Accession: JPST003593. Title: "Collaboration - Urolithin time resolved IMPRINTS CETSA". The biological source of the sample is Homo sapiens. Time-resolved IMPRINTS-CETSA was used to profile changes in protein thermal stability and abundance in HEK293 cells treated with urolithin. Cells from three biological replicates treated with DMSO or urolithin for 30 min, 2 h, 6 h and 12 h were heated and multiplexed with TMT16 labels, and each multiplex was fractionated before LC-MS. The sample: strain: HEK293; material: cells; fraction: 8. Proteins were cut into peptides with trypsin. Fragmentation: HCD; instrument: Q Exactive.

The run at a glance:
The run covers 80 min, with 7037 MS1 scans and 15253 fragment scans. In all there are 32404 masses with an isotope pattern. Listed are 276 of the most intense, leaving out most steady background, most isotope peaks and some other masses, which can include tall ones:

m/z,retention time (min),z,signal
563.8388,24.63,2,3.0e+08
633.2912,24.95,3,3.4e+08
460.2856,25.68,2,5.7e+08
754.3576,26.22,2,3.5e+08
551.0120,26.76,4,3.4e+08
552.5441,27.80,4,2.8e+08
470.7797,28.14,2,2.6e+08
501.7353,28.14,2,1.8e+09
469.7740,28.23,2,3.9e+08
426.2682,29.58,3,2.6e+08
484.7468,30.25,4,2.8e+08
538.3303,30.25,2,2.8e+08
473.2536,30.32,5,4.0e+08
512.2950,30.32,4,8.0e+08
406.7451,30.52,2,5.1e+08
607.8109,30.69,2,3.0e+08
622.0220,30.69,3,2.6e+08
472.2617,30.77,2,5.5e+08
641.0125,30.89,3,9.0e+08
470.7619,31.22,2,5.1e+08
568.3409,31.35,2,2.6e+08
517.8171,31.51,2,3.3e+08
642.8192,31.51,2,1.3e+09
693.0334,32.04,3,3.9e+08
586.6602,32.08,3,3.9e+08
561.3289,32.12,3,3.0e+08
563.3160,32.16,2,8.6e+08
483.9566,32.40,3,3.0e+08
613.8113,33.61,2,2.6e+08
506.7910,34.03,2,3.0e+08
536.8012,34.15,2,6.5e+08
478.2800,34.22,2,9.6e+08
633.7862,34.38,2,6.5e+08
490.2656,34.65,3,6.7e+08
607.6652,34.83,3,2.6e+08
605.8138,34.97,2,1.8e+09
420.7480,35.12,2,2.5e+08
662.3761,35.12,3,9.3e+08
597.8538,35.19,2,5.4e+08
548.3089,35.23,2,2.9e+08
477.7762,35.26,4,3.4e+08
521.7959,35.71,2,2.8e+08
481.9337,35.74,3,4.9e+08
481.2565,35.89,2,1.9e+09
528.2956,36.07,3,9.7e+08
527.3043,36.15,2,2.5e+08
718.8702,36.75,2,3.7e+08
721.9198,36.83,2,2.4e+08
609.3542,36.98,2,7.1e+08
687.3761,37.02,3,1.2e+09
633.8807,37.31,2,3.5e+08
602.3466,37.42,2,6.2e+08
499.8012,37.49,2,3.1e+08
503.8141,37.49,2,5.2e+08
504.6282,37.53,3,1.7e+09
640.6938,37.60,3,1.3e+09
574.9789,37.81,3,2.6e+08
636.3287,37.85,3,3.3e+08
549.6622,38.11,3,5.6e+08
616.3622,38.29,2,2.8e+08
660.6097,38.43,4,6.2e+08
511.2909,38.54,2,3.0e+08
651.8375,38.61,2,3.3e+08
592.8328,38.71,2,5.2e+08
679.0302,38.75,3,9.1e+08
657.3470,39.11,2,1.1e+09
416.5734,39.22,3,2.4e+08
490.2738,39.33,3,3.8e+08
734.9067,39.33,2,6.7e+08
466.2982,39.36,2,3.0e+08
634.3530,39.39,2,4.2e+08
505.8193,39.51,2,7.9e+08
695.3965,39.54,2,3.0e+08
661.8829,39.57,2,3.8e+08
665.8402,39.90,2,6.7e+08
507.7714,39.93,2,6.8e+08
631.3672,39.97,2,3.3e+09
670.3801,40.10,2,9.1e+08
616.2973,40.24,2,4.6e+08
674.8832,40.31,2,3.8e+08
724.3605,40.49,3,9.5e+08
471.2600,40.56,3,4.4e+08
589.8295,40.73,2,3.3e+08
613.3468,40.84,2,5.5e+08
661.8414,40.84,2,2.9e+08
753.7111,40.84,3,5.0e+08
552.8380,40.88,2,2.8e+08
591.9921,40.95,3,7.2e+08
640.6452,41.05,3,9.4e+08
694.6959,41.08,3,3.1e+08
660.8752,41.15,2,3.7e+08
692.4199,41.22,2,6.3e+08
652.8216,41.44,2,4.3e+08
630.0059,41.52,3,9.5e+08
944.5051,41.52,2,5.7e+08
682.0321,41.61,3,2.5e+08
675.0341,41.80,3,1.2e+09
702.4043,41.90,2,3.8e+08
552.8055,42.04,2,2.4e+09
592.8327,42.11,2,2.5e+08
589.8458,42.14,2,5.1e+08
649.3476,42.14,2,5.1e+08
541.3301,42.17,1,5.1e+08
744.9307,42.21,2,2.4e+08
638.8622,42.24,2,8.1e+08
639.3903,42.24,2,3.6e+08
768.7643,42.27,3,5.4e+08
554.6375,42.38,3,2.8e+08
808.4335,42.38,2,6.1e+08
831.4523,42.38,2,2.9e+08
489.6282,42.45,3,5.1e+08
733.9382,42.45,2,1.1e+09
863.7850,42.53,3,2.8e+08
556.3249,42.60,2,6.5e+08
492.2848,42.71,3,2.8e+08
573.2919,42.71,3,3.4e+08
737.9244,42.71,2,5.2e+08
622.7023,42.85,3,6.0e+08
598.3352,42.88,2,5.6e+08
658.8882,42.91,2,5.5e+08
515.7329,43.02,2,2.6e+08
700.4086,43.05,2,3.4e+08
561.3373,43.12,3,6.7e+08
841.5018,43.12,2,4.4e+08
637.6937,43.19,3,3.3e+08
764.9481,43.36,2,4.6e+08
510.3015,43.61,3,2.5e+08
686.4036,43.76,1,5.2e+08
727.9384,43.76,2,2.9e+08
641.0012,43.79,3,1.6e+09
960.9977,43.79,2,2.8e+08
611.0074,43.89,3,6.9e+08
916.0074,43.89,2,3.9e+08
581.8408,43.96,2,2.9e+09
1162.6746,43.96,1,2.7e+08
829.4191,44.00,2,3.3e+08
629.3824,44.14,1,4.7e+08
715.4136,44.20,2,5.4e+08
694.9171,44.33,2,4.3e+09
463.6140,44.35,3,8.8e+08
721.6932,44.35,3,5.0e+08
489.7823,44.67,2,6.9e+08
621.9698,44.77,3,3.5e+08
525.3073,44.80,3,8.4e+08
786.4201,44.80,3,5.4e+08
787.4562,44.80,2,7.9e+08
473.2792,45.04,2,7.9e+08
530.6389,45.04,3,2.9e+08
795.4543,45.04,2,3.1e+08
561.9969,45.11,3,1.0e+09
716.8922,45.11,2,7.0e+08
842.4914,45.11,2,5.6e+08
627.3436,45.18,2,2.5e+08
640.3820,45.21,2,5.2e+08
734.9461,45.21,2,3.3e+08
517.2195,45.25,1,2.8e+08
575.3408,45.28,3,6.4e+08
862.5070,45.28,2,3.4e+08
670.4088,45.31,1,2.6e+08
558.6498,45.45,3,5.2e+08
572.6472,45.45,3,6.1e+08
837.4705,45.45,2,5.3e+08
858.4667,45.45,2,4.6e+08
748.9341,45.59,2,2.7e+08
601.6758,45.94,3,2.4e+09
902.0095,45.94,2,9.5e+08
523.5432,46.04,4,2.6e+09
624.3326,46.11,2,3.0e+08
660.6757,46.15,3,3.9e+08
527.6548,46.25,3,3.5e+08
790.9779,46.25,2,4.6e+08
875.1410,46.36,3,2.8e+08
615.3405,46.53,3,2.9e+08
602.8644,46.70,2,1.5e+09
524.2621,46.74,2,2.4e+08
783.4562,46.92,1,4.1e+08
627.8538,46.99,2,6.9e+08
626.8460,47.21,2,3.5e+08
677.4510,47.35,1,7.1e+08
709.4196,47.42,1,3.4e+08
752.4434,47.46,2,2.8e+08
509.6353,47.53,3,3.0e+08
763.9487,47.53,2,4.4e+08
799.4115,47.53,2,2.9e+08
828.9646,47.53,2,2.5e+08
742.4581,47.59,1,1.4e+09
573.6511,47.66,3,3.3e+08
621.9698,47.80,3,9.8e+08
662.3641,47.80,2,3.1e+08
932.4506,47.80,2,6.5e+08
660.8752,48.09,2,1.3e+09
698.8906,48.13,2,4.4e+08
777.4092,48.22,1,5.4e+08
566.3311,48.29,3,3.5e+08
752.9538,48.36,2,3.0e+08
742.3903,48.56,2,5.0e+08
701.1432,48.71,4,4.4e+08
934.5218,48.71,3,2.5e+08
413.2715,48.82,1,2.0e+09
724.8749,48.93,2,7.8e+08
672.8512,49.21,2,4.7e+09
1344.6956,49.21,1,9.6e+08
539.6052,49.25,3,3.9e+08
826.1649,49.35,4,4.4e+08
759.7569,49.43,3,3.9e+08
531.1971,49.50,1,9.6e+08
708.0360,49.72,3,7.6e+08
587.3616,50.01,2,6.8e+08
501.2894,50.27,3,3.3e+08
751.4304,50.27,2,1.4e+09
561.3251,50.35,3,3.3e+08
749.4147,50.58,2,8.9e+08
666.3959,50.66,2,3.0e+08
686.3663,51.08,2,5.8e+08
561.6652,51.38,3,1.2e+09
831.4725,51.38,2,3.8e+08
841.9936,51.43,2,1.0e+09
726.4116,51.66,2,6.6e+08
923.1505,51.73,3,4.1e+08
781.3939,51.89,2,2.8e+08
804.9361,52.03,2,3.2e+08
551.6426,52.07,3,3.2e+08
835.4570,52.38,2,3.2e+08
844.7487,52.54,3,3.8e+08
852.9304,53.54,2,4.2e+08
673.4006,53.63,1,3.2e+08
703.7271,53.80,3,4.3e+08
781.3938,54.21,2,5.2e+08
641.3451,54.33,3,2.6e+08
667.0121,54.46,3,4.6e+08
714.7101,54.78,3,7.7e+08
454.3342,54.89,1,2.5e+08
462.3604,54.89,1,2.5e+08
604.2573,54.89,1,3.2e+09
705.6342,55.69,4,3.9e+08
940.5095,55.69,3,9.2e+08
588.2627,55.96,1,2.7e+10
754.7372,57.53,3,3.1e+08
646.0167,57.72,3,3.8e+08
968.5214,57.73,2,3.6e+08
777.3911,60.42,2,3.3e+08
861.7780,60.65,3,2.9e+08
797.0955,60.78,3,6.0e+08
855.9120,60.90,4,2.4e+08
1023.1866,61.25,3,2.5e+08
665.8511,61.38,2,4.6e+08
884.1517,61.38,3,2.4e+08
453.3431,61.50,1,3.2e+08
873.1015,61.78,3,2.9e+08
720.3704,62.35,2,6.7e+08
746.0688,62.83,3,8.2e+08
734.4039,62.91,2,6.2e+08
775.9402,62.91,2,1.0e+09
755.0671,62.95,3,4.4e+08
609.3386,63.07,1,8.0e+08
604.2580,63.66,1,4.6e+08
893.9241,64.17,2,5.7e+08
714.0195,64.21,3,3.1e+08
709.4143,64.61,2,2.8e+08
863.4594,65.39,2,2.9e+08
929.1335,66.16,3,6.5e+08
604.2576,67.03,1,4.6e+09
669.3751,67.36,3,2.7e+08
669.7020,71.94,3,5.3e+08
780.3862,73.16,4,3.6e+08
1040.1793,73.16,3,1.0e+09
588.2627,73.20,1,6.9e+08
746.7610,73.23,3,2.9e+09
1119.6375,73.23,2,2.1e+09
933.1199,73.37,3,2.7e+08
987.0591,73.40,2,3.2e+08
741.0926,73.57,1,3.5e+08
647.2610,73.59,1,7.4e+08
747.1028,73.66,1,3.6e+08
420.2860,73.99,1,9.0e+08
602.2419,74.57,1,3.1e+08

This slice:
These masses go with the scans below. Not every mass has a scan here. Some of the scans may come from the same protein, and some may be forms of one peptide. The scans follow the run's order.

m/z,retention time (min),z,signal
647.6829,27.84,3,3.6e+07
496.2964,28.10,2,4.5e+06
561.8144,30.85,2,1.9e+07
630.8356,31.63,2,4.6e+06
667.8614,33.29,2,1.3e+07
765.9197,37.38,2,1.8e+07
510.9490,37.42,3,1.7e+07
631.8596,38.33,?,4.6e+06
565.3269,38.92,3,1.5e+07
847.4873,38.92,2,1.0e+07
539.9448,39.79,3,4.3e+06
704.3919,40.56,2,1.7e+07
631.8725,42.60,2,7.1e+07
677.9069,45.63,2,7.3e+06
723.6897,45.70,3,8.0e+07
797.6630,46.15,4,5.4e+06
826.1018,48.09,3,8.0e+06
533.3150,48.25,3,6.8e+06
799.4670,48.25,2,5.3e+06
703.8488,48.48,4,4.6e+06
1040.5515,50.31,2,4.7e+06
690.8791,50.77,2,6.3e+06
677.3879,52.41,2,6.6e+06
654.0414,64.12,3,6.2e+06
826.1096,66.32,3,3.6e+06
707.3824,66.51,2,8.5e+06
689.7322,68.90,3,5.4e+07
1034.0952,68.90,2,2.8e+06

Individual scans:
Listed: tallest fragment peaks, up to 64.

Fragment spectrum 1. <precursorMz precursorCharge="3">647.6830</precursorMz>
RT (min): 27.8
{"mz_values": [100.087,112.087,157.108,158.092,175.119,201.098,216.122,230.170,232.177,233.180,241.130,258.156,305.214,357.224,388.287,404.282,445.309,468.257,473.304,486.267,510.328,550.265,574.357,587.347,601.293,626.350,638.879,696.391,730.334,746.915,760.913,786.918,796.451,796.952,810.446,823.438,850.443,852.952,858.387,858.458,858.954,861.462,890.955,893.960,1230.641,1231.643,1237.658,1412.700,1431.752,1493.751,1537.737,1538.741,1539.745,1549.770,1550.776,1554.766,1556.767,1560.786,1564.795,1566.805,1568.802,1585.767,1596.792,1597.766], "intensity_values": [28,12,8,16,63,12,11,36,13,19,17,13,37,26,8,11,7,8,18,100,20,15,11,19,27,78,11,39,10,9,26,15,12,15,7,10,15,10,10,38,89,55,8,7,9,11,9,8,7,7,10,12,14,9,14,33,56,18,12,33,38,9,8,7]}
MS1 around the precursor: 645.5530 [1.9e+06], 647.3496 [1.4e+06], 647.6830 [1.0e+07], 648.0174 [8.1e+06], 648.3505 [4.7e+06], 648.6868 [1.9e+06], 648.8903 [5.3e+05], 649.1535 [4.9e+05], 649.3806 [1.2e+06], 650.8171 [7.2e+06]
Peptide call: (+304.21)-PANK(+304.21)QEDEVM(+15.99)R [almost certain]
Explained peaks: 486.27 -> y4-CH4SO+, 626.35 -> precursor-CH4SO+++, 175.12 -> y1+, 696.39 -> b7++, 305.21 -> intact tag, 601.29 -> y5-CH4SO+, 760.91 -> b8++, 357.22 -> y3-CH4SO+, 510.33 -> b4++, 587.35 -> b3+, 473.30 -> b2+, 158.09 -> y1-NH3+, 550.27 -> y4+, 258.16 -> y2-CH4SO+, 112.09 -> immonium R-NH3, 638.88 -> b6++, 574.36 -> b5++, 730.33 -> y6-CH4SO+, 157.11 -> y1-H2O+, 445.31 -> a2+, 810.45 -> b9++

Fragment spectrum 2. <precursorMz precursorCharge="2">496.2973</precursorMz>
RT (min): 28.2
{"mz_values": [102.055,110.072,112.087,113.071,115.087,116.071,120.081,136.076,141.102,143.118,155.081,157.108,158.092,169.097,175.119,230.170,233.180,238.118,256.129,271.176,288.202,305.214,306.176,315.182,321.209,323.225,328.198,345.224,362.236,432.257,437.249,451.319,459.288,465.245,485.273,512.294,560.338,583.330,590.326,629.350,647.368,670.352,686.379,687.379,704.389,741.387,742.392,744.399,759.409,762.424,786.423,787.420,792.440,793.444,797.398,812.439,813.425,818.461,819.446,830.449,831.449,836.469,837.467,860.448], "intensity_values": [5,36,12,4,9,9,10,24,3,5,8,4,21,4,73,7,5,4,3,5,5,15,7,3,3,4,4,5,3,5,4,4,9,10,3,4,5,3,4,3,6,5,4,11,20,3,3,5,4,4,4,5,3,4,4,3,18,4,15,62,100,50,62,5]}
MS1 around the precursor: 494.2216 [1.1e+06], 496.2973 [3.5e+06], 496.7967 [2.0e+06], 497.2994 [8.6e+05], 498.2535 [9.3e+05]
Peptide call: (+304.21)-PGTSGLR [almost certain]
Explained peaks: 175.12 -> y1+, 158.09 -> y1-NH3+, 704.39 -> b5+, 305.21 -> intact tag, 112.09 -> immonium R-NH3, 459.29 -> b2+, 647.37 -> b4+, 345.22 -> y3+, 432.26 -> y4+, 560.34 -> b3+, 271.18 -> y2-NH3+, 288.20 -> y2+, 686.38 -> b5-H2O+, 590.33 -> y6+, 328.20 -> y3-NH3+, 157.11 -> y1-H2O+

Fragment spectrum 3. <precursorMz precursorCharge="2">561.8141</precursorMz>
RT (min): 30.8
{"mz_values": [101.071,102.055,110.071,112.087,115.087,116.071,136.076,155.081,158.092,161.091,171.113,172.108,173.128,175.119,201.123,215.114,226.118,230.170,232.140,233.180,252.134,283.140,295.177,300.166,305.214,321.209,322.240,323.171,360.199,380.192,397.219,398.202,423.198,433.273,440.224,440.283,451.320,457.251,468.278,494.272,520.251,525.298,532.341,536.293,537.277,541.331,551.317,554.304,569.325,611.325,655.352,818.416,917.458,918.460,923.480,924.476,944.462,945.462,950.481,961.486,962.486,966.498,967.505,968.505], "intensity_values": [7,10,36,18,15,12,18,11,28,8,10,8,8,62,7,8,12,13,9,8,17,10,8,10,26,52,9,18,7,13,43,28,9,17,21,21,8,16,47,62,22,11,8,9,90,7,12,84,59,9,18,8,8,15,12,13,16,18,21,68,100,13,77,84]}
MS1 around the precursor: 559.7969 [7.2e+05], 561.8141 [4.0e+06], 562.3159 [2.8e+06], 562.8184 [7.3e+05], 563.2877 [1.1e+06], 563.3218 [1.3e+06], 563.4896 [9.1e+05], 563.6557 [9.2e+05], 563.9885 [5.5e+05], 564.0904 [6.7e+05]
Peptide call: (+304.21)-YTPPGAGR [almost certain]
Explained peaks: 537.28 -> y6-NH3+, 554.30 -> y6+, 175.12 -> y1+, 569.33 -> b2+, 468.28 -> b1+, 158.09 -> y1-NH3+, 305.21 -> intact tag, 440.28 -> a1+, 440.22 -> y5-NH3+, 112.09 -> immonium R-NH3, 655.35 -> y7+, 136.08 -> immonium Y, 323.17 -> int(PPGA), 252.13 -> int(PPG), 457.25 -> y5+, 380.19 -> int(PPGAG), 551.32 -> b2-H2O+, 226.12 -> int(PGA), 283.14 -> int(PGAG), 232.14 -> y2+, 215.11 -> y2-NH3+, 360.20 -> y4+, 541.33 -> a2+

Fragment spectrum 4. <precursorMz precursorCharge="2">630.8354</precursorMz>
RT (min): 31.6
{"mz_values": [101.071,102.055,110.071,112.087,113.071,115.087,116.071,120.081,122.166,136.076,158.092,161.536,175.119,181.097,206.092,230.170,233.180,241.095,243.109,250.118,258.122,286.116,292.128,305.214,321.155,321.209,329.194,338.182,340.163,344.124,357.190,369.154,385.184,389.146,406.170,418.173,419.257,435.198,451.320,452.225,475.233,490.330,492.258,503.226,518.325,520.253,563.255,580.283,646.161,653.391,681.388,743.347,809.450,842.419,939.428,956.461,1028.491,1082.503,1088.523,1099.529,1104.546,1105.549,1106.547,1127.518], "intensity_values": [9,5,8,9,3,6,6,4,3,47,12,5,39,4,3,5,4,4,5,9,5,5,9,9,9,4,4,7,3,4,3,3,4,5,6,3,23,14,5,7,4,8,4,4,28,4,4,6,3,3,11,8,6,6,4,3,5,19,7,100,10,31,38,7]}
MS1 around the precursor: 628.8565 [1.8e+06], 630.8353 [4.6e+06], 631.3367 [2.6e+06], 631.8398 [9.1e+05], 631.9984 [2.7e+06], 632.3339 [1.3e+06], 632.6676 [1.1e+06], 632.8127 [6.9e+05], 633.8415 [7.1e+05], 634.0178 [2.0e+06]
Peptide call: (+304.21)-NVYQNYR [almost certain]
Explained peaks: 136.08 -> immonium Y, 175.12 -> y1+, 518.33 -> b2+, 419.26 -> b1+, 435.20 -> y3-NH3+, 158.09 -> y1-NH3+, 681.39 -> b3+, 101.07 -> immonium Q, 321.16 -> y2-NH3+, 112.09 -> immonium R-NH3, 305.21 -> intact tag, 743.35 -> y5+, 490.33 -> a2+, 452.23 -> y3+, 338.18 -> y2+, 842.42 -> y6+, 580.28 -> y4+, 406.17 -> int(YQN), 809.45 -> b4+, 563.26 -> y4-NH3+, 653.39 -> a3+

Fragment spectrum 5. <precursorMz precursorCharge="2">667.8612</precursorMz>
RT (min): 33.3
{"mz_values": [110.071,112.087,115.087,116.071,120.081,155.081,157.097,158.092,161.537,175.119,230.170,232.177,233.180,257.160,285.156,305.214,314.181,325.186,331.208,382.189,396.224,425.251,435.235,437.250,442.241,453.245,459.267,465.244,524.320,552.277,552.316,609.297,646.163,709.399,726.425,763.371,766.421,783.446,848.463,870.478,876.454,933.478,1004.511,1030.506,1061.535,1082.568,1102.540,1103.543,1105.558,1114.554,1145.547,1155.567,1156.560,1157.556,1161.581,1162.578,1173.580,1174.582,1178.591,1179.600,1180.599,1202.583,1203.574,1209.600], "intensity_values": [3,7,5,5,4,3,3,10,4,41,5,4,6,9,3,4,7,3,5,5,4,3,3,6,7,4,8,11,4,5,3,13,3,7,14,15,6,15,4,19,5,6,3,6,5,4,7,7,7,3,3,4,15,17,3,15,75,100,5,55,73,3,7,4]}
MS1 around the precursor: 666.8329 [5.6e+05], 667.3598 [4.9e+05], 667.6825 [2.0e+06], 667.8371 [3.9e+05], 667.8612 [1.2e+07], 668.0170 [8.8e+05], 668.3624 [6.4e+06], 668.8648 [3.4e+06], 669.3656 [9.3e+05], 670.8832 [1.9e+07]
Peptide call: (+304.21)-C(+57.02)SGPGLGAGVR [almost certain]
Explained peaks: 175.12 -> y1+, 870.48 -> y10+, 783.45 -> y9+, 763.37 -> b5+, 726.43 -> y8+, 609.30 -> b3+, 465.24 -> b1+, 158.09 -> y1-NH3+, 257.16 -> y2-NH3+, 459.27 -> y5+, 709.40 -> y8-NH3+, 314.18 -> y3-NH3+, 442.24 -> y5-NH3+, 112.09 -> immonium R-NH3, 437.25 -> a1+, 766.42 -> y9-NH3+, 933.48 -> b7+, 1061.54 -> b9+, 876.45 -> b6+, 552.28 -> b2+, 331.21 -> y3+, 305.21 -> intact tag, 396.22 -> int(PGLGA), 848.46 -> a6+, 453.25 -> int(PGLGAG), 1004.51 -> b8+, 325.19 -> int(GPGL), 285.16 -> int(GAGV)

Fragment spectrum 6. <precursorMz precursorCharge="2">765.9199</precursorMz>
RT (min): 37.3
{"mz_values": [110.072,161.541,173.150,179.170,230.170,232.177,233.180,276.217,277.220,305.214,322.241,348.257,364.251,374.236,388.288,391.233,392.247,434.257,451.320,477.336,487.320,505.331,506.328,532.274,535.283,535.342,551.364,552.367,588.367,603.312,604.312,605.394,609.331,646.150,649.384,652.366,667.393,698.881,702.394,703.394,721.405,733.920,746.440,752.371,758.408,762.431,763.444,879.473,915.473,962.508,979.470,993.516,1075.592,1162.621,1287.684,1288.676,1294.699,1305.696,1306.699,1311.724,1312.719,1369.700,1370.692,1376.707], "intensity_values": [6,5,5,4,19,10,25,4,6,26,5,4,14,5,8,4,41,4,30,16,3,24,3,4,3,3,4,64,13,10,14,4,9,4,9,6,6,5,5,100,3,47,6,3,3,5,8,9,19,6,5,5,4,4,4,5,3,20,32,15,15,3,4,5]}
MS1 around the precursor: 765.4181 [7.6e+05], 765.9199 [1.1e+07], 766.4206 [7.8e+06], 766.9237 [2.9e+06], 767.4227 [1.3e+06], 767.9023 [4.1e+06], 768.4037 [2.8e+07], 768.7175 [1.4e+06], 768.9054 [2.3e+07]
Peptide call: (+304.21)-SLM(+15.99)DPDTK(+304.21) [almost certain]
Explained peaks: 703.39 -> b4-CH4SO+, 552.37 -> y2+, 733.92 -> precursor-CH4SO++, 392.25 -> b1+, 451.32 -> y1+, 305.21 -> intact tag, 505.33 -> b2+, 915.47 -> b6-CH4SO+, 477.34 -> a2+, 364.25 -> a1+, 588.37 -> b3-CH4SO+, 649.38 -> y3-H2O+, 879.47 -> y5+, 746.44 -> y4-H2O+, 667.39 -> y3+, 652.37 -> b3+, 962.51 -> y6-CH4SO+, 979.47 -> b6+, 1075.59 -> y7-CH4SO+, 487.32 -> b2-H2O+, 535.34 -> y2-NH3+

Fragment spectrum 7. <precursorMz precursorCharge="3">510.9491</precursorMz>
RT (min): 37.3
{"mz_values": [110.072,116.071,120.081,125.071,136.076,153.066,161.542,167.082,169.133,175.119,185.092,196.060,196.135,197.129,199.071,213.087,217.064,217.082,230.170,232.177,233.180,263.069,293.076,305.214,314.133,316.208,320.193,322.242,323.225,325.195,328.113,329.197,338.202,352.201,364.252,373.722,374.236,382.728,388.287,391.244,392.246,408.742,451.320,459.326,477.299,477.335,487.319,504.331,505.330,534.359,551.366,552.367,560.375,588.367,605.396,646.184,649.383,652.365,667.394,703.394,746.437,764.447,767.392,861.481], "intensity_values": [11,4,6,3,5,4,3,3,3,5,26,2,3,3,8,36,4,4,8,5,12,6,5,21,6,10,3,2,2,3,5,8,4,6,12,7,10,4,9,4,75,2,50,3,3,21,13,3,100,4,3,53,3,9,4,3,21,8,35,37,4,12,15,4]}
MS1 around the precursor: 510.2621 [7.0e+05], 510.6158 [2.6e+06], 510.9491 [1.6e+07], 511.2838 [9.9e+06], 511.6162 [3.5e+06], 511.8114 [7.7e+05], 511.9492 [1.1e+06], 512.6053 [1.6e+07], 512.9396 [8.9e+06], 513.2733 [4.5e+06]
Same neutral mass as scan 6, at another charge and at about the same time. Shared peaks include scan 6's b1+, b2+, b3+, y1+, y2+ and y3+.
Peptide call: (+304.21)-SLM(+15.99)DPDTK(+304.21) [almost certain]
Explained peaks: 505.33 -> b2+, 392.25 -> b1+, 552.37 -> y2+, 451.32 -> y1+, 703.39 -> b4-CH4SO+, 213.09 -> int(DP), 667.39 -> y3+, 185.09 -> int(DP-CO), 649.38 -> y3-H2O+, 477.34 -> a2+, 305.21 -> intact tag, 767.39 -> b4+, 487.32 -> b2-H2O+, 764.45 -> y4+, 364.25 -> a1+, 588.37 -> b3-CH4SO+, 652.37 -> b3+, 199.07 -> int(DT-H2O), 373.72 -> y4-H2O++, 314.13 -> int(PDT), 263.07 -> int(M(+15.99)D), 328.11 -> int(DPD), 746.44 -> y4-H2O+, 534.36 -> y2-H2O+, 217.08 -> int(DT), 382.73 -> y4++, 325.20 -> y3-H2O++

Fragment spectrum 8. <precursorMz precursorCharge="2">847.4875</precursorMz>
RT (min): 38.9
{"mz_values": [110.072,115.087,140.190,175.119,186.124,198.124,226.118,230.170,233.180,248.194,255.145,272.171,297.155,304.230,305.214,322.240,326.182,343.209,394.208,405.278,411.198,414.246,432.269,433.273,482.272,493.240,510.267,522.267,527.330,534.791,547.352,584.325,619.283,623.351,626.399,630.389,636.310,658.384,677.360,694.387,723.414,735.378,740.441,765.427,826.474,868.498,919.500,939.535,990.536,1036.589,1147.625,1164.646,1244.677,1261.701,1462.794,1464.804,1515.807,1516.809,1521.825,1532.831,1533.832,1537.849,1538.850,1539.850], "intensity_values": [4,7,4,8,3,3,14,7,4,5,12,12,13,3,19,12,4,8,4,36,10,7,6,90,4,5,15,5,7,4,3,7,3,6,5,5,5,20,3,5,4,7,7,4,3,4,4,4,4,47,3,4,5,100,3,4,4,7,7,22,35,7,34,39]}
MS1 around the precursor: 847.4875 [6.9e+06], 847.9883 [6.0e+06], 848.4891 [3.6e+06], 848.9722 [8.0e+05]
Peptide call: (+304.21)-QPQPAQNVLAAPR [almost certain]
Explained peaks: 1261.70 -> y12+, 433.27 -> b1+, 1036.59 -> y10+, 405.28 -> a1+, 658.38 -> b3+, 305.21 -> intact tag, 510.27 -> int(PAQNV), 226.12 -> int(PQ), 297.16 -> int(QPA), 272.17 -> y2+, 255.15 -> y2-NH3+, 411.20 -> int(PAQN), 343.21 -> y3+, 175.12 -> y1+, 414.25 -> y4+, 527.33 -> y5+, 740.44 -> y7+, 623.35 -> int(PAQNVL), 636.31 -> int(PQPAQN), 626.40 -> y6+, 630.39 -> a3+, 1244.68 -> y12-NH3+, 522.27 -> int(PQPAQ), 939.54 -> y9+, 1164.65 -> y11+, 868.50 -> y8+, 394.21 -> int(PQPA), 723.41 -> y7-NH3+, 326.18 -> y3-NH3+, 826.47 -> b5+, 198.12 -> int(PQ-CO), 1147.63 -> y11-NH3+

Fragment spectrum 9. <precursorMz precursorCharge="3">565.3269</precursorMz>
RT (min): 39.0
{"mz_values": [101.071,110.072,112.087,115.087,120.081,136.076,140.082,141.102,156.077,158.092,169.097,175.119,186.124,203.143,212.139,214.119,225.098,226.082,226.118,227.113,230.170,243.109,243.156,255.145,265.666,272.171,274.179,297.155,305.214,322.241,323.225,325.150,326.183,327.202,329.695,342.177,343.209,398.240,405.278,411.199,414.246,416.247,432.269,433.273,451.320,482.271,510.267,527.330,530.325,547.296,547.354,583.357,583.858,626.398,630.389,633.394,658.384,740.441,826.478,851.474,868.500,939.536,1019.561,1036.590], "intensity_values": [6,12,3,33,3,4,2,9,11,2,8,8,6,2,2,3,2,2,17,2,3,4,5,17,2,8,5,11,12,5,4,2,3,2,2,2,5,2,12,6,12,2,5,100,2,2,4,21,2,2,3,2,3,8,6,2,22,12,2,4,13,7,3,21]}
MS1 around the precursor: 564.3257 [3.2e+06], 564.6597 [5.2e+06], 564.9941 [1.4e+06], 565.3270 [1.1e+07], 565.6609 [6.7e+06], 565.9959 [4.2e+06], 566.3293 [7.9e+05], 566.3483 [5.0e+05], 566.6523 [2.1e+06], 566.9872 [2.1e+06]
The same neutral mass as scan 8, in a different charge state and at about the same time. The peaks in common include scan 8's y3+, y4+, y5+, y6+, y7+, y8+, y9+ and y10+.
Peptide call: (+304.21)-QPQPAQNVLAAPR [almost certain]
Explained peaks: 433.27 -> b1+, 658.38 -> b3+, 527.33 -> y5+, 1036.59 -> y10+, 255.15 -> y2-NH3+, 226.12 -> int(PQ), 868.50 -> y8+, 305.21 -> intact tag, 740.44 -> y7+, 405.28 -> a1+, 414.25 -> y4+, 297.16 -> int(QPA), 141.10 -> int(PA-CO), 272.17 -> y2+, 626.40 -> y6+, 169.10 -> int(PA), 175.12 -> y1+, 939.54 -> y9+, 411.20 -> int(PAQN), 186.12 -> int(NV-CO), 630.39 -> a3+, 101.07 -> immonium Q, 343.21 -> y3+, 510.27 -> int(PAQNV), 851.47 -> y8-NH3+, 243.11 -> int(QN), 326.18 -> y3-NH3+, 214.12 -> int(NV), 112.09 -> immonium R-NH3, 1019.56 -> y10-NH3+, 158.09 -> y1-NH3+, 342.18 -> int(QNV), 530.33 -> b2+, 327.20 -> int(NVL), 826.48 -> b5+, 398.24 -> int(NVLA)

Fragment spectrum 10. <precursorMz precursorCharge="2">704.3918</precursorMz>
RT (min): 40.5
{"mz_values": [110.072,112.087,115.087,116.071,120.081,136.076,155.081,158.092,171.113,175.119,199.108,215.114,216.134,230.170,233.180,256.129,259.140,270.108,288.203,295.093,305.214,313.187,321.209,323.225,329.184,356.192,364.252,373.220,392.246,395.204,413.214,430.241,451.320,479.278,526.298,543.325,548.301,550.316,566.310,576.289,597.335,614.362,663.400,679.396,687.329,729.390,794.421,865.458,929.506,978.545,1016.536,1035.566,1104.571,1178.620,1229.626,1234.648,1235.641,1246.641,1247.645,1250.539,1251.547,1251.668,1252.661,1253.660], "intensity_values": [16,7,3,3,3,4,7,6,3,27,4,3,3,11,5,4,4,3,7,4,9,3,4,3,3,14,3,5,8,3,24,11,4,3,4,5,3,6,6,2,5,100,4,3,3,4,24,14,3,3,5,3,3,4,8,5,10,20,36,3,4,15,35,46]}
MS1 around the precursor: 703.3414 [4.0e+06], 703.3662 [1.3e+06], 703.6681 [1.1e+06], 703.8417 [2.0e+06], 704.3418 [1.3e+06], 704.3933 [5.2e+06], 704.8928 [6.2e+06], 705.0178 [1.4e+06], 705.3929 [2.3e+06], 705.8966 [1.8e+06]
Peptide call: (+304.21)-SSSLDALGPTR [almost certain]
Explained peaks: 614.36 -> y6+, 175.12 -> y1+, 794.42 -> b5+, 413.21 -> y4-NH3+, 865.46 -> b6+, 356.19 -> y3-NH3+, 430.24 -> y4+, 305.21 -> intact tag, 392.25 -> b1+, 112.09 -> immonium R-NH3, 155.08 -> int(GP), 158.09 -> y1-NH3+, 566.31 -> b3+, 1016.54 -> y10+, 373.22 -> y3+, 543.33 -> y5+, 597.34 -> y6-NH3+, 729.39 -> y7+, 259.14 -> y2-NH3+, 256.13 -> int(GPT), 526.30 -> y5-NH3+, 199.11 -> int(PT), 548.30 -> b3-H2O+, 1035.57 -> b8+, 978.55 -> b7+, 479.28 -> b2+, 364.25 -> a1+, 171.11 -> int(LG), 679.40 -> b4+, 929.51 -> y9+

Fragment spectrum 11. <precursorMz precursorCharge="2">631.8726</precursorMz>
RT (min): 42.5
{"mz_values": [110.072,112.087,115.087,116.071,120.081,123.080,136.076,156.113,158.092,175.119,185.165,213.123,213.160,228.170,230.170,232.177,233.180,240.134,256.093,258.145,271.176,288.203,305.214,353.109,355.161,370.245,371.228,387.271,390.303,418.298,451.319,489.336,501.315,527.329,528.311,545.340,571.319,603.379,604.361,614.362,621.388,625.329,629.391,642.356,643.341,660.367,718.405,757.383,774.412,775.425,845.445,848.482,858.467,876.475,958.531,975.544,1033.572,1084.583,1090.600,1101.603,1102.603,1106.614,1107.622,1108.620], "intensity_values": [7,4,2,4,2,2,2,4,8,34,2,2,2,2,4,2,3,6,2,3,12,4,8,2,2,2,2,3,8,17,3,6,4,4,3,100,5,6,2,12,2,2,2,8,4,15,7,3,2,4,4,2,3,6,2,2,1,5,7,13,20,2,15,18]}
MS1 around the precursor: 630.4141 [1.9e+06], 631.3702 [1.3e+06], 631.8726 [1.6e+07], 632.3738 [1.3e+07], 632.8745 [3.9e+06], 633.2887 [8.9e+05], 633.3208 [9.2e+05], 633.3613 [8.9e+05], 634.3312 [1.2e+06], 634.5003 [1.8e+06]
Peptide call: (+304.21)-LANN(+0.98)GTVLR [almost certain]
Explained peaks: 545.34 -> y5+, 175.12 -> y1+, 418.30 -> b1+, 660.37 -> y6+, 271.18 -> y2-NH3+, 390.30 -> a1+, 642.36 -> y6-H2O+, 158.09 -> y1-NH3+, 305.21 -> intact tag, 718.41 -> b4+, 489.34 -> b2+, 240.13 -> int(GTV-H2O), 876.48 -> b6+, 603.38 -> b3+, 845.45 -> y8+, 527.33 -> y5-H2O+, 288.20 -> y2+, 775.43 -> b5+, 112.09 -> immonium R-NH3, 643.34 -> y6-NH3+, 858.47 -> b6-H2O+, 258.15 -> int(GTV), 757.38 -> y7-NH3+, 528.31 -> y5-NH3+, 387.27 -> y3+, 370.25 -> y3-NH3+, 975.54 -> b7+, 774.41 -> y7+, 213.16 -> int(VL), 848.48 -> a6+, 371.23 -> int(GTVL), 185.17 -> int(VL-CO)

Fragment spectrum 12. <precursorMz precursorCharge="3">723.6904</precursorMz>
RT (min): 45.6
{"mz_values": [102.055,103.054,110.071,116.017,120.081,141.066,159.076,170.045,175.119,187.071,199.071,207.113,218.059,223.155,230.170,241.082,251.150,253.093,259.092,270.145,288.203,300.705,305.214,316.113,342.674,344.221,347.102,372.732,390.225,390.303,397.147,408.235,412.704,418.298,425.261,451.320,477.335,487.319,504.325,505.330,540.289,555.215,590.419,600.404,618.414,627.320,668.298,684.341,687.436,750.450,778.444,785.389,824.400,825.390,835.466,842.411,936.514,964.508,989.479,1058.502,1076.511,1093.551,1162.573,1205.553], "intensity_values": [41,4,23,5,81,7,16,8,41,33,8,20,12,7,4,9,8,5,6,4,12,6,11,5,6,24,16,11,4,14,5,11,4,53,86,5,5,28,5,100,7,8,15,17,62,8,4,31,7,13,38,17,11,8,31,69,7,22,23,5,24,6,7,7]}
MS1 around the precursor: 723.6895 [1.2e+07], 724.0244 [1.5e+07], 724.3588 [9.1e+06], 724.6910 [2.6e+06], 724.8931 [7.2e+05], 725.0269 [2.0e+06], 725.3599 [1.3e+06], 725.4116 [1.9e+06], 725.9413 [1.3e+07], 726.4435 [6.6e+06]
Peptide call: (+304.21)-LSLC(+57.02)GEESFGTGSDHIR [almost certain]
Explained peaks: 505.33 -> b2+, 425.26 -> y3+, 120.08 -> immonium F, 842.41 -> y8+, 618.41 -> b3+, 418.30 -> b1+, 102.06 -> immonium E, 175.12 -> y1+, 778.44 -> b4+, 187.07 -> int(GE), 684.34 -> y6+, 835.47 -> b5+, 487.32 -> b2-H2O+, 1076.51 -> y10+, 110.07 -> immonium H, 989.48 -> y9+, 964.51 -> b6+, 785.39 -> y7+, 600.40 -> b3-H2O+, 347.10 -> int(C(+57.02)GE), 159.08 -> int(GT), 590.42 -> a3+, 390.30 -> a1+, 750.45 -> a4+, 218.06 -> int(C(+57.02)G), 288.20 -> y2+, 408.24 -> y3-NH3+, 305.21 -> intact tag, 824.40 -> y8-H2O+, 241.08 -> int(EE-H2O), 627.32 -> y5+, 825.39 -> y8-NH3+, 251.15 -> int(HI), 141.07 -> int(GT-H2O), 1205.55 -> y11+, 223.16 -> int(HI-CO), 540.29 -> y4+, 936.51 -> a6+, 1162.57 -> b8-H2O+, 259.09 -> int(EE), 1093.55 -> b7+, 342.67 -> y6++, 316.11 -> int(GEE), 397.15 -> int(GSDH), 1058.50 -> y10-H2O+, 477.34 -> a2+, 253.09 -> int(DH), 412.70 -> y8-H2O++

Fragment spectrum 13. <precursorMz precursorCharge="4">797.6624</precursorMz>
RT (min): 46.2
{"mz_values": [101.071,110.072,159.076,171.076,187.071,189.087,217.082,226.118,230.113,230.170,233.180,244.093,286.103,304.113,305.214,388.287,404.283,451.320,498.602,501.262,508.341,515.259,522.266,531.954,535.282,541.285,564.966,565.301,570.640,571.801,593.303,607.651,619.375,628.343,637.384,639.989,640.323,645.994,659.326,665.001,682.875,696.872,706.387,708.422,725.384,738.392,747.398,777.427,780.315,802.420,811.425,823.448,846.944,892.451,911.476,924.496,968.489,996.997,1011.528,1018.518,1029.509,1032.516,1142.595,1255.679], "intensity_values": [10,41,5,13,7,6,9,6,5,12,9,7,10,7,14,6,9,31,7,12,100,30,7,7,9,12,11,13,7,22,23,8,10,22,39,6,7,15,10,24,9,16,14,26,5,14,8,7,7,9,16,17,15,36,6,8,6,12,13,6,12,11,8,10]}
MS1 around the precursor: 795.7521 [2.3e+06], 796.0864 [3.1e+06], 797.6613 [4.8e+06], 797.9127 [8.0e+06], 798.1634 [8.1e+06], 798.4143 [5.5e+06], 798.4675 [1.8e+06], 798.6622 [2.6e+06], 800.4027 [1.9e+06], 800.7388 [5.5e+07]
Peptide call: (+304.21)-GC(+57.02)ALADHLLHTQAQDGAISTDAEGK(+304.21) [almost certain]
Explained peaks: 508.34 -> y2+, 110.07 -> immonium H, 637.38 -> y3+, 892.45 -> b6+, 451.32 -> y1+, 515.26 -> b7++, 708.42 -> y4+, 665.00 -> b16+++, 593.30 -> b3+, 571.80 -> b8++, 628.34 -> b9++, 823.45 -> y5+, 811.43 -> b12++, 696.87 -> b10++, 645.99 -> b15+++, 846.94 -> b13++, 305.21 -> intact tag, 706.39 -> b4+, 738.39 -> b11-H2O++, 565.30 -> b13+++ M+1, 1011.53 -> y7+, 171.08 -> int(ST-H2O), 541.29 -> b12+++, 997.00 -> b16++, 1029.51 -> b7+, 1032.52 -> b17++, 564.97 -> b13+++, 619.38 -> y3-H2O+, 286.10 -> int(STD-H2O), 1255.68 -> b9+, 101.07 -> immonium Q, 217.08 -> int(TD), 802.42 -> b12-H2O++, 747.40 -> b11++, 1142.60 -> b8+, 924.50 -> y6+, 607.65 -> b14+++, 304.11 -> int(STD), 498.60 -> b11+++, 777.43 -> b5+, 244.09 -> int(QD), 522.27 -> b2+, 187.07 -> int(AD), 968.49 -> b15++, 189.09 -> int(ST), 230.11 -> int(TQ), 159.08 -> int(AD-CO)

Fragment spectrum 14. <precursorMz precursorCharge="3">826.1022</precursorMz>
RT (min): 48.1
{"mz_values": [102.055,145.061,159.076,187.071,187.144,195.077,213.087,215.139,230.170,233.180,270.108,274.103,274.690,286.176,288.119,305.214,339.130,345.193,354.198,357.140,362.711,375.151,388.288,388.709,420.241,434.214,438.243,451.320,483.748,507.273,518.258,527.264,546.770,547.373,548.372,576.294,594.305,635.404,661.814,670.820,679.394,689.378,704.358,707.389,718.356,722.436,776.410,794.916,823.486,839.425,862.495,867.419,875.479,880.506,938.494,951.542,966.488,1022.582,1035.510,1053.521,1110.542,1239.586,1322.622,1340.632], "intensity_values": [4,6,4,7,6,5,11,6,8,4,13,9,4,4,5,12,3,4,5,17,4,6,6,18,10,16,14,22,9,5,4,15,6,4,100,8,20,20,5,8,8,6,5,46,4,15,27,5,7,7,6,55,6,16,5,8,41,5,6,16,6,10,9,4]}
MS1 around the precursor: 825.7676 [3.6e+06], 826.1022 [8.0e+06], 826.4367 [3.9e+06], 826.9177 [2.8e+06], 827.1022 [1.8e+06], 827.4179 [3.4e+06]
Peptide call: (+304.21)-DSSLC(+57.02)VSGETLAAGTSSPK(+304.21) isolated at M+1 [almost certain]
Explained peaks: 548.37 -> y2+, 867.42 -> b5+, 707.39 -> b4+, 966.49 -> b6+, 451.32 -> y1+, 594.31 -> b3+, 635.40 -> y3+, 880.51 -> y6+, 1053.52 -> b7+, 722.44 -> y4+, 270.11 -> int(GET-H2O), 305.21 -> intact tag, 420.24 -> b1+, 1239.59 -> b9+, 274.10 -> int(SGE), 1322.62 -> b10-H2O+, 679.39 -> a4+, 576.29 -> b3-H2O+, 951.54 -> y7+, 839.43 -> a5+, 823.49 -> y5+, 187.07 -> int(GE), 145.06 -> int(SG), 187.14 -> int(TL-CO), 862.50 -> y6-H2O+, 215.14 -> int(TL), 1035.51 -> b7-H2O+, 689.38 -> b4-H2O+, 375.15 -> int(SGET), 1110.54 -> b8+, 507.27 -> b2+, 938.49 -> a6+, 288.12 -> int(GET), 1022.58 -> y8+, 102.06 -> immonium E, 1340.63 -> b10+, 286.18 -> int(TLA), 159.08 -> int(GT), 274.69 -> y2++

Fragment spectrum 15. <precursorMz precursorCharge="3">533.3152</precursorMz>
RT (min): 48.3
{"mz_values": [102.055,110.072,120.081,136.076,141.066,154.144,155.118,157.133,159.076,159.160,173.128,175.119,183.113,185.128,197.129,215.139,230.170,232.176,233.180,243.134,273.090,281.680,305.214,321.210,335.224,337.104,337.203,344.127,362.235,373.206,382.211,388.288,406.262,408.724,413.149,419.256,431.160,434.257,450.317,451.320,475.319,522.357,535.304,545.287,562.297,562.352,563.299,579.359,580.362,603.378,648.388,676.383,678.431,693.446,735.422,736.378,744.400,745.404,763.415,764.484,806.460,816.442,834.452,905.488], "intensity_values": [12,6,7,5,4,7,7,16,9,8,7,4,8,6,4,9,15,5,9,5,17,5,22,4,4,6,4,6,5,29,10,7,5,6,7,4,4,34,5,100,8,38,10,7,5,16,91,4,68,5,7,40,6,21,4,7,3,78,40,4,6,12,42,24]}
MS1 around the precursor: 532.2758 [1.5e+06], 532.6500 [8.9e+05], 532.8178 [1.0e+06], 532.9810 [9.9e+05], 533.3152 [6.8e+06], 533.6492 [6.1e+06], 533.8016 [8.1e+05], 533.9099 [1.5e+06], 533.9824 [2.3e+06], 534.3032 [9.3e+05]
Peptide call: (+304.21)-EELSAALEK(+304.21) [almost certain]
Explained peaks: 451.32 -> y1+, 563.30 -> b2+, 745.40 -> b4-H2O+, 580.36 -> y2+, 834.45 -> b5+, 763.42 -> b4+, 676.38 -> b3+, 434.26 -> b1+, 905.49 -> b6+, 305.21 -> intact tag, 693.45 -> y3+, 157.13 -> int(AL-CO), 562.35 -> y2-H2O+, 816.44 -> b5-H2O+, 102.06 -> immonium E, 535.30 -> a2+, 159.08 -> int(SA), 215.14 -> int(EL-CO), 648.39 -> a3+, 545.29 -> b2-H2O+, 185.13 -> int(AL), 806.46 -> a5+, 281.68 -> y2-H2O++, 406.26 -> a1+, 243.13 -> int(EL), 735.42 -> a4+, 764.48 -> y4+, 141.07 -> int(SA-H2O)

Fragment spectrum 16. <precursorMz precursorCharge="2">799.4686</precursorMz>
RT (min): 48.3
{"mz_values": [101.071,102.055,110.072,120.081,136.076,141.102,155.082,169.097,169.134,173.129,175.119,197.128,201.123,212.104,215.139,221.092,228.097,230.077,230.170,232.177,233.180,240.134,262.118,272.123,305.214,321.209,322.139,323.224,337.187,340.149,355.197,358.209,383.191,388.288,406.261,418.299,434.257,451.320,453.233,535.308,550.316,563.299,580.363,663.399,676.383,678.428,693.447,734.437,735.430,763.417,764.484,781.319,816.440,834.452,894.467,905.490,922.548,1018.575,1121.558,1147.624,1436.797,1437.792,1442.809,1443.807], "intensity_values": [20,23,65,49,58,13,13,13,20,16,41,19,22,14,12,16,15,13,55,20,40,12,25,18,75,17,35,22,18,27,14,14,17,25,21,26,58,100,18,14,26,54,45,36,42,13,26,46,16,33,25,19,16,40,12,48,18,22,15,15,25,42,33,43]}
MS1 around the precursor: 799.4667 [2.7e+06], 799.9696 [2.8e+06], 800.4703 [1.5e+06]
Same neutral mass as scan 15, in a different charge state and at about the same time. Recurring here: that scan's b3+, b4+, b5+, b6+, y1+, y2+, y3+ and y4+.
Peptide call: (+304.21)-EELSAALEK(+304.21) [almost certain]
Explained peaks: 451.32 -> y1+, 305.21 -> intact tag, 434.26 -> b1+, 563.30 -> b2+, 905.49 -> b6+, 580.36 -> y2+, 676.38 -> b3+, 834.45 -> b5+, 763.42 -> b4+, 693.45 -> y3+, 764.48 -> y4+, 102.06 -> immonium E, 1018.58 -> b7+, 406.26 -> a1+, 922.55 -> y6+, 816.44 -> b5-H2O+, 1147.62 -> b8+, 535.31 -> a2+

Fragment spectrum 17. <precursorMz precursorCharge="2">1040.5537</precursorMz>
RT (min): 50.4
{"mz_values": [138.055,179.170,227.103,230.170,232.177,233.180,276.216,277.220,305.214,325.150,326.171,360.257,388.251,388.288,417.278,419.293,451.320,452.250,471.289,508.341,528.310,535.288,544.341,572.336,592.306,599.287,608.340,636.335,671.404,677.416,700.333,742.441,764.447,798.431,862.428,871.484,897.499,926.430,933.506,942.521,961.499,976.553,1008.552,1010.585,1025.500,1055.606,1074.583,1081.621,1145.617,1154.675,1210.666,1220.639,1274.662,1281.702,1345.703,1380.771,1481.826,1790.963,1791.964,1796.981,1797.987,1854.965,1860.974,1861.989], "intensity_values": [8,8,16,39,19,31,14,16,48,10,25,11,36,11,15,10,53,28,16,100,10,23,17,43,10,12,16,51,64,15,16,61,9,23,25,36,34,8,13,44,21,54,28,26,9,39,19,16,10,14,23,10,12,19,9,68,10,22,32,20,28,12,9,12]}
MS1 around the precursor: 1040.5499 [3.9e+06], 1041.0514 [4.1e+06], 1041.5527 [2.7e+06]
Peptide call: (+304.21)-M(+15.99)M(+15.99)TPEVLAEAYGK(+304.21) [almost certain]
Explained peaks: 508.34 -> y2+, 1380.77 -> y10+, 671.40 -> y3+, 742.44 -> y4+, 451.32 -> y1+, 636.34 -> b3-CH4SO+, 305.21 -> intact tag, 942.52 -> y6+, 1055.61 -> y7+, 871.48 -> y5+, 1008.55 -> precursor-CH4SO++, 452.25 -> b1+, 862.43 -> b5-CH4SO+, 326.17 -> int(PEV), 535.29 -> b2-CH4SO+, 961.50 -> b6-CH4SO+, 1074.58 -> b7-CH4SO+, 700.33 -> b3+, 1154.68 -> y8+, 1274.66 -> b9-CH4SO+, 599.29 -> b2+, 1481.83 -> y11+, 1145.62 -> b8-CH4SO+, 528.31 -> y7++, 1025.50 -> b6+, 1345.70 -> b10-CH4SO+, 926.43 -> b5+

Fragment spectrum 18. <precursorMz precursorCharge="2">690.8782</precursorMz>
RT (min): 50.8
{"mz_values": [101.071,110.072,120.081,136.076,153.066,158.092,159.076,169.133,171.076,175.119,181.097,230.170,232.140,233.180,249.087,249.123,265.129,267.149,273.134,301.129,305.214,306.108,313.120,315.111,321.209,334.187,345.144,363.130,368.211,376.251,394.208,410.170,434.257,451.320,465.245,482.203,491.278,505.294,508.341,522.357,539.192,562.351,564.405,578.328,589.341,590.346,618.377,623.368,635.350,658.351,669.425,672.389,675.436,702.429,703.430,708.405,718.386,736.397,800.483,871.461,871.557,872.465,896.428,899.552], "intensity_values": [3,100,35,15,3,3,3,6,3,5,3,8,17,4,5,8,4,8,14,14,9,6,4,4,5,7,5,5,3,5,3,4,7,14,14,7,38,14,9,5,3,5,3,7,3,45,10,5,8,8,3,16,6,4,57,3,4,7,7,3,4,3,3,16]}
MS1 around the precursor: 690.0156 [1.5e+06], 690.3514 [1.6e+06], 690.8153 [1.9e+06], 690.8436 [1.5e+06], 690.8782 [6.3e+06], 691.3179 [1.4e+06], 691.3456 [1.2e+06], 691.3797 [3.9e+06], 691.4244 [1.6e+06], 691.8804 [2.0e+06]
Peptide call: (+304.21)-ADVIPVHYY [almost certain]
Explained peaks: 110.07 -> immonium H, 703.43 -> b4+, 590.35 -> b3+, 491.28 -> b2+, 899.55 -> b6+, 136.08 -> immonium Y, 301.13 -> int(HY), 273.13 -> int(HY-CO), 305.21 -> intact tag, 800.48 -> b5+, 334.19 -> int(PVH), 482.20 -> y3+, 675.44 -> a4+, 562.35 -> a3+, 376.25 -> b1+, 345.14 -> y2+, 871.56 -> a6+

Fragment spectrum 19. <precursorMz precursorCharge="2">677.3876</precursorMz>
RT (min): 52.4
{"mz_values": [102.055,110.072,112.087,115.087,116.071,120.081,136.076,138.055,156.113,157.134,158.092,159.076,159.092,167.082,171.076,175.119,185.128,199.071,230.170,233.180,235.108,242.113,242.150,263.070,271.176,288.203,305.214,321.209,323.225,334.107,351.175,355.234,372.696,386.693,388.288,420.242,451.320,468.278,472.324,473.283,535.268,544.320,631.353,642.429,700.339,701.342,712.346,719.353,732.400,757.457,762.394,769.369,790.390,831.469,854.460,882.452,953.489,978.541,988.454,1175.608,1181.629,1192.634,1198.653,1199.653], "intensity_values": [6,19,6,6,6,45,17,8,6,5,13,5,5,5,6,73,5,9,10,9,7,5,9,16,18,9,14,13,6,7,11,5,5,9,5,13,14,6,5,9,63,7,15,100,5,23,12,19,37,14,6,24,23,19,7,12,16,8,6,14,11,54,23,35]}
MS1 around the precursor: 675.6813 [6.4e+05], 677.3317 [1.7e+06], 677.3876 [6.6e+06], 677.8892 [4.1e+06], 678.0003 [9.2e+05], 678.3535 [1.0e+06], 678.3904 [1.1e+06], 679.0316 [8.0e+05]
Peptide call: (+304.21)-YEDGIALLR [almost certain]
Explained peaks: 642.43 -> y6+, 175.12 -> y1+, 769.37 -> b4+, 271.18 -> y2-NH3+, 136.08 -> immonium Y, 953.49 -> b6+, 305.21 -> intact tag, 757.46 -> y7+, 158.09 -> y1-NH3+, 882.45 -> b5+, 712.35 -> b3+, 242.15 -> int(GIA), 288.20 -> y2+, 854.46 -> a5+, 468.28 -> b1+, 112.09 -> immonium R-NH3, 102.06 -> immonium E, 472.32 -> y4+, 355.23 -> int(GIAL)

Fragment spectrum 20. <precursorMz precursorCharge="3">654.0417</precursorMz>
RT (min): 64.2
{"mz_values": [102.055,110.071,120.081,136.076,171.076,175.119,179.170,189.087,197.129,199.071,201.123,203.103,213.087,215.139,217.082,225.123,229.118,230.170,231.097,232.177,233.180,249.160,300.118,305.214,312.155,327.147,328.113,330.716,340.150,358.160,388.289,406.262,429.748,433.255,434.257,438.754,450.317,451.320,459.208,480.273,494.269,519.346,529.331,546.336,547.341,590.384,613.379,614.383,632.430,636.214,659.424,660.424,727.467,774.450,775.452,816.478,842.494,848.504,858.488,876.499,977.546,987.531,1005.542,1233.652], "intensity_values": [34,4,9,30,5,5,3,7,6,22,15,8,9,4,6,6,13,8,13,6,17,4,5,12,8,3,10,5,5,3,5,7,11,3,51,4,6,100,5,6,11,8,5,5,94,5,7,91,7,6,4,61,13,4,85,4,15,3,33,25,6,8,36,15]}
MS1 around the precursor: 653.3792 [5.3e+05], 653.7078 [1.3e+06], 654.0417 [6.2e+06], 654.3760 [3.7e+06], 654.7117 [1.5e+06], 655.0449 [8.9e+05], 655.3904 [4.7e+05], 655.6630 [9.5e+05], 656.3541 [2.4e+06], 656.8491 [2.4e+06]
Peptide call: (+304.21)-ELLDTELDLYK(+304.21) [almost certain]
Explained peaks: 451.32 -> y1+, 547.34 -> b2+, 614.38 -> y2+, 775.45 -> b4+, 660.42 -> b3+, 434.26 -> b1+, 1005.54 -> b6+, 102.06 -> immonium E, 858.49 -> b5-H2O+, 136.08 -> immonium Y, 876.50 -> b5+, 199.07 -> int(DT-H2O), 201.12 -> int(LD-CO), 842.49 -> y4+, 1233.65 -> b8+, 229.12 -> int(LD), 231.10 -> int(TE), 727.47 -> y3+, 305.21 -> intact tag, 213.09 -> int(TE-H2O), 987.53 -> b6-H2O+, 519.35 -> a2+, 203.10 -> int(TE-CO), 632.43 -> a3+, 189.09 -> int(DT-CO), 406.26 -> a1+, 977.55 -> a6+, 217.08 -> int(DT), 340.15 -> int(ELD-H2O), 529.33 -> b2-H2O+, 459.21 -> int(LDTE), 358.16 -> int(ELD), 848.50 -> a5+

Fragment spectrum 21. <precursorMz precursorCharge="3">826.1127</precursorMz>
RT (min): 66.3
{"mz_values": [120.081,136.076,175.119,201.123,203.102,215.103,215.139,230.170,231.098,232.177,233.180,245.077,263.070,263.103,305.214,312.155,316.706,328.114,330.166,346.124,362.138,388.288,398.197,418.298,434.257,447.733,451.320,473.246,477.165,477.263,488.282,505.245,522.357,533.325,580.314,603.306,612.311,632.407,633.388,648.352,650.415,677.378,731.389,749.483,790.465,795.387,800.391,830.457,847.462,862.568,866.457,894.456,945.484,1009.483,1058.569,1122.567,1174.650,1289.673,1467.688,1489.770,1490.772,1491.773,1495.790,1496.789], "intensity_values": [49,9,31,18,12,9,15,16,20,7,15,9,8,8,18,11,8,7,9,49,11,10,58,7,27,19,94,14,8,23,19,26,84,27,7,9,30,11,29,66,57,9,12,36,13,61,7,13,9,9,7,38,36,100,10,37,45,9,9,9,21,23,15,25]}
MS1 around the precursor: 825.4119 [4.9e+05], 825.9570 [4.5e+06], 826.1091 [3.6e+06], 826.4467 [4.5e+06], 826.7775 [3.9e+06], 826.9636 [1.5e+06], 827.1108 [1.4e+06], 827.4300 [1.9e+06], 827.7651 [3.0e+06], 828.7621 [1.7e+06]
Peptide call: (+304.21)-EVDM(+15.99)VDITEDFLVQAK(+304.21) [almost certain]
Explained peaks: 1009.48 -> b6+, 451.32 -> y1+, 522.36 -> y2+, 648.35 -> b3+, 795.39 -> b4+, 650.42 -> y3+, 120.08 -> immonium F, 346.12 -> int(TED), 894.46 -> b5+, 1122.57 -> b7+, 945.48 -> b6-CH4SO+, 749.48 -> y4+, 633.39 -> y3-NH3+, 434.26 -> b1+, 533.33 -> b2+, 231.10 -> int(TE), 305.21 -> intact tag, 215.14 -> int(IT), 830.46 -> b5-CH4SO+, 731.39 -> b4-CH4SO+, 203.10 -> int(TE-CO), 362.14 -> int(VDM(+15.99)), 312.16 -> int(DIT-H2O), 632.41 -> y3-H2O+, 1058.57 -> b7-CH4SO+, 862.57 -> y5+, 330.17 -> int(DIT), 245.08 -> int(ED), 215.10 -> int(VD), 1467.69 -> b10+, 263.10 -> int(DF), 477.17 -> int(DM(+15.99)VD), 263.07 -> int(DM(+15.99)), 328.11 -> int(TED-H2O), 866.46 -> a5+

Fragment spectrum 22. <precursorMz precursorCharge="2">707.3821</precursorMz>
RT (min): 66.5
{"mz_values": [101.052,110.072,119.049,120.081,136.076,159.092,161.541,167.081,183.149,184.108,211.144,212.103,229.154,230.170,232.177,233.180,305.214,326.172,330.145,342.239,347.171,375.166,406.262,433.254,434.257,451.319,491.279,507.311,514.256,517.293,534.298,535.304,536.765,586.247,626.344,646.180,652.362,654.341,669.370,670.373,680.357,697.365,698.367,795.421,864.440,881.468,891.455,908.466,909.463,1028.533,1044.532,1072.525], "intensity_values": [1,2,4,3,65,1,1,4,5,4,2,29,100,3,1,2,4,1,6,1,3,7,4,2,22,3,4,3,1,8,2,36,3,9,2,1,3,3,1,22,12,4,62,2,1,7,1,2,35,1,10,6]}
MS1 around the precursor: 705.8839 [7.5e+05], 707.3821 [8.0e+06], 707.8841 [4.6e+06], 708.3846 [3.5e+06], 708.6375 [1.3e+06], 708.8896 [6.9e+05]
Peptide call: (+304.21)-ETYPNYLPL [almost certain]
Explained peaks: 229.15 -> y2+, 136.08 -> immonium Y, 698.37 -> b3+, 535.30 -> b2+, 909.46 -> b5+, 212.10 -> int(PN), 434.26 -> b1+, 670.37 -> a3+, 680.36 -> b3-H2O+, 1044.53 -> a6+, 517.29 -> b2-H2O+, 881.47 -> a5+, 375.17 -> int(YPN), 1072.53 -> b6+, 305.21 -> intact tag, 406.26 -> a1+, 184.11 -> int(PN-CO), 507.31 -> a2+, 211.14 -> y2-H2O+, 795.42 -> b4+, 891.46 -> b5-H2O+, 342.24 -> y3+

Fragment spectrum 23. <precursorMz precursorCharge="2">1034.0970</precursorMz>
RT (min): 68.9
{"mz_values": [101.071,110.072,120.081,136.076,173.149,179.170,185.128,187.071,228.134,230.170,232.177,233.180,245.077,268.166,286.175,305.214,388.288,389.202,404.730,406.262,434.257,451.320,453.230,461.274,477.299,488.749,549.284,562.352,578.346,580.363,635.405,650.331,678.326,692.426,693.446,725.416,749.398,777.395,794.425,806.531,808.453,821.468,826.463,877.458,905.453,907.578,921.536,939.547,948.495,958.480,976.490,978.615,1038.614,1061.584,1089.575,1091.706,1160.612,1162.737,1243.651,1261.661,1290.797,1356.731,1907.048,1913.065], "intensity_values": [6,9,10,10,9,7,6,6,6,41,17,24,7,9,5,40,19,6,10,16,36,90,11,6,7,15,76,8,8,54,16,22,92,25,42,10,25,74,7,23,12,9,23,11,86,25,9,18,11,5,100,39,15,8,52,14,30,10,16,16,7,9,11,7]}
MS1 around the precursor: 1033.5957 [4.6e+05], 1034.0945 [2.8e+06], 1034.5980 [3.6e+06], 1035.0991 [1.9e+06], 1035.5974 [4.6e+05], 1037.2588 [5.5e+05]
Peptide call: (+304.21)-EDEVQAIATLIEK(+304.21) [almost certain]
Explained peaks: 976.49 -> b6+, 678.33 -> b3+, 451.32 -> y1+, 905.45 -> b5+, 549.28 -> b2+, 777.40 -> b4+, 580.36 -> y2+, 1089.58 -> b7+, 693.45 -> y3+, 305.21 -> intact tag, 978.62 -> y6+, 434.26 -> b1+, 1160.61 -> b8+, 907.58 -> y5+, 749.40 -> a4+, 806.53 -> y4+, 650.33 -> a3+, 1243.65 -> b9-H2O+, 406.26 -> a1+, 1261.66 -> b9+, 1091.71 -> y7+, 948.50 -> a6+, 877.46 -> a5+, 1162.74 -> y8+, 268.17 -> int(IAT-H2O), 1356.73 -> b10-H2O+, 562.35 -> y2-H2O+, 1061.58 -> a7+, 245.08 -> int(DE), 1290.80 -> y9+, 228.13 -> int(VQ), 185.13 -> int(AI), 101.07 -> immonium Q, 286.18 -> int(IAT), 958.48 -> b6-H2O+

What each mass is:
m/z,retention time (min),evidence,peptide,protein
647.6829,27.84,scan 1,(+304.21)-PANK(+304.21)QEDEVM(+15.99)R,ARPC3
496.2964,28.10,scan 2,(+304.21)-PGTSGLR,PGM1
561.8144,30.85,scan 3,(+304.21)-YTPPGAGR,FLNC
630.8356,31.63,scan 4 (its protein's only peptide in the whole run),(+304.21)-NVYQNYR,EXOC8 (rests on one peptide)
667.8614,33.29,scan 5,(+304.21)-C(+57.02)SGPGLGAGVR,FLNC
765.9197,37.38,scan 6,(+304.21)-SLM(+15.99)DPDTK(+304.21),ARPC3
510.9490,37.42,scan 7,(+304.21)-SLM(+15.99)DPDTK(+304.21),ARPC3
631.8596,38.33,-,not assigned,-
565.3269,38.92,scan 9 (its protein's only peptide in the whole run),(+304.21)-QPQPAQNVLAAPR,POLR2M (rests on one peptide)
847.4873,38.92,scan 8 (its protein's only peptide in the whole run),(+304.21)-QPQPAQNVLAAPR,POLR2M (rests on one peptide)
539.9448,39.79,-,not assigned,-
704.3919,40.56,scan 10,(+304.21)-SSSLDALGPTR,C1orf198
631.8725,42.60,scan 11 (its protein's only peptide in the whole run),(+304.21)-LANN(+0.98)GTVLR,NT5DC1 (rests on one peptide)
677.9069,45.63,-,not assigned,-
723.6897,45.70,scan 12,(+304.21)-LSLC(+57.02)GEESFGTGSDHIR,PGM1
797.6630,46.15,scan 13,(+304.21)-GC(+57.02)ALADHLLHTQAQDGAISTDAEGK(+304.21),TPP2
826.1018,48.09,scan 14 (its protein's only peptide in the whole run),(+304.21)-DSSLC(+57.02)VSGETLAAGTSSPK(+304.21) isolated at M+1,TMF1 (rests on one peptide)
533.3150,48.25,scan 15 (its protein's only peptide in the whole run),(+304.21)-EELSAALEK(+304.21),TMF1 (rests on one peptide)
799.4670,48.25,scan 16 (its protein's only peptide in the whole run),(+304.21)-EELSAALEK(+304.21),TMF1 (rests on one peptide)
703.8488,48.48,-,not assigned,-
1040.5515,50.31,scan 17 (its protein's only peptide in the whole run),(+304.21)-M(+15.99)M(+15.99)TPEVLAEAYGK(+304.21),NT5DC1 (rests on one peptide)
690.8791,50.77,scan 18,(+304.21)-ADVIPVHYY,TPP2
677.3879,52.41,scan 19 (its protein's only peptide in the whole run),(+304.21)-YEDGIALLR,ANAPC7 (rests on one peptide)
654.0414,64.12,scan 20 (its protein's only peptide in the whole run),(+304.21)-ELLDTELDLYK(+304.21),RBM26 (rests on one peptide)
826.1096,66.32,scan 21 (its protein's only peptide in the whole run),(+304.21)-EVDM(+15.99)VDITEDFLVQAK(+304.21),NTMT1 (rests on one peptide)
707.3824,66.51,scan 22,(+304.21)-ETYPNYLPL,TPP2
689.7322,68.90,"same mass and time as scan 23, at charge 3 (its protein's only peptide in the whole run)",(+304.21)-EDEVQAIATLIEK(+304.21),CCDC43 (rests on one peptide)
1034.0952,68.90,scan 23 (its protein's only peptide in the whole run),(+304.21)-EDEVQAIATLIEK(+304.21),CCDC43 (rests on one peptide)

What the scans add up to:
- Scans 1, 6 and 7: 2 peptides of Actin-related protein 2/3 complex subunit 3 (ARPC3, O15145). These scans cover residues 7-14 and 120-130 of its 178 residues.
- Scans 2 and 12: 2 peptides of Phosphoglucomutase-1 (PGM1, P36871). These scans cover residues 17-23 and 371-387 of its 562 residues.
- Scans 3 and 5: 2 peptides of Filamin-C (FLNC, Q14315). These scans cover residues 833-840 and 1448-1458 of its 2725 residues.
- Scans 11 and 17: 2 peptides of 5'-nucleotidase domain-containing protein 1 (NT5DC1, Q5TFE4). These scans cover residues 78-86 and 93-105 of its 455 residues.
- Scans 13, 18 and 22: 3 peptides of Tripeptidyl-peptidase 2 (TPP2, P29144). These scans cover residues 984-992, 1047-1055 and 1128-1152 of its 1249 residues.
- Scans 14, 15 and 16: 2 peptides of TATA element modulatory factor (TMF1, P82094). These scans cover residues 154-172 and 694-702 of its 1093 residues.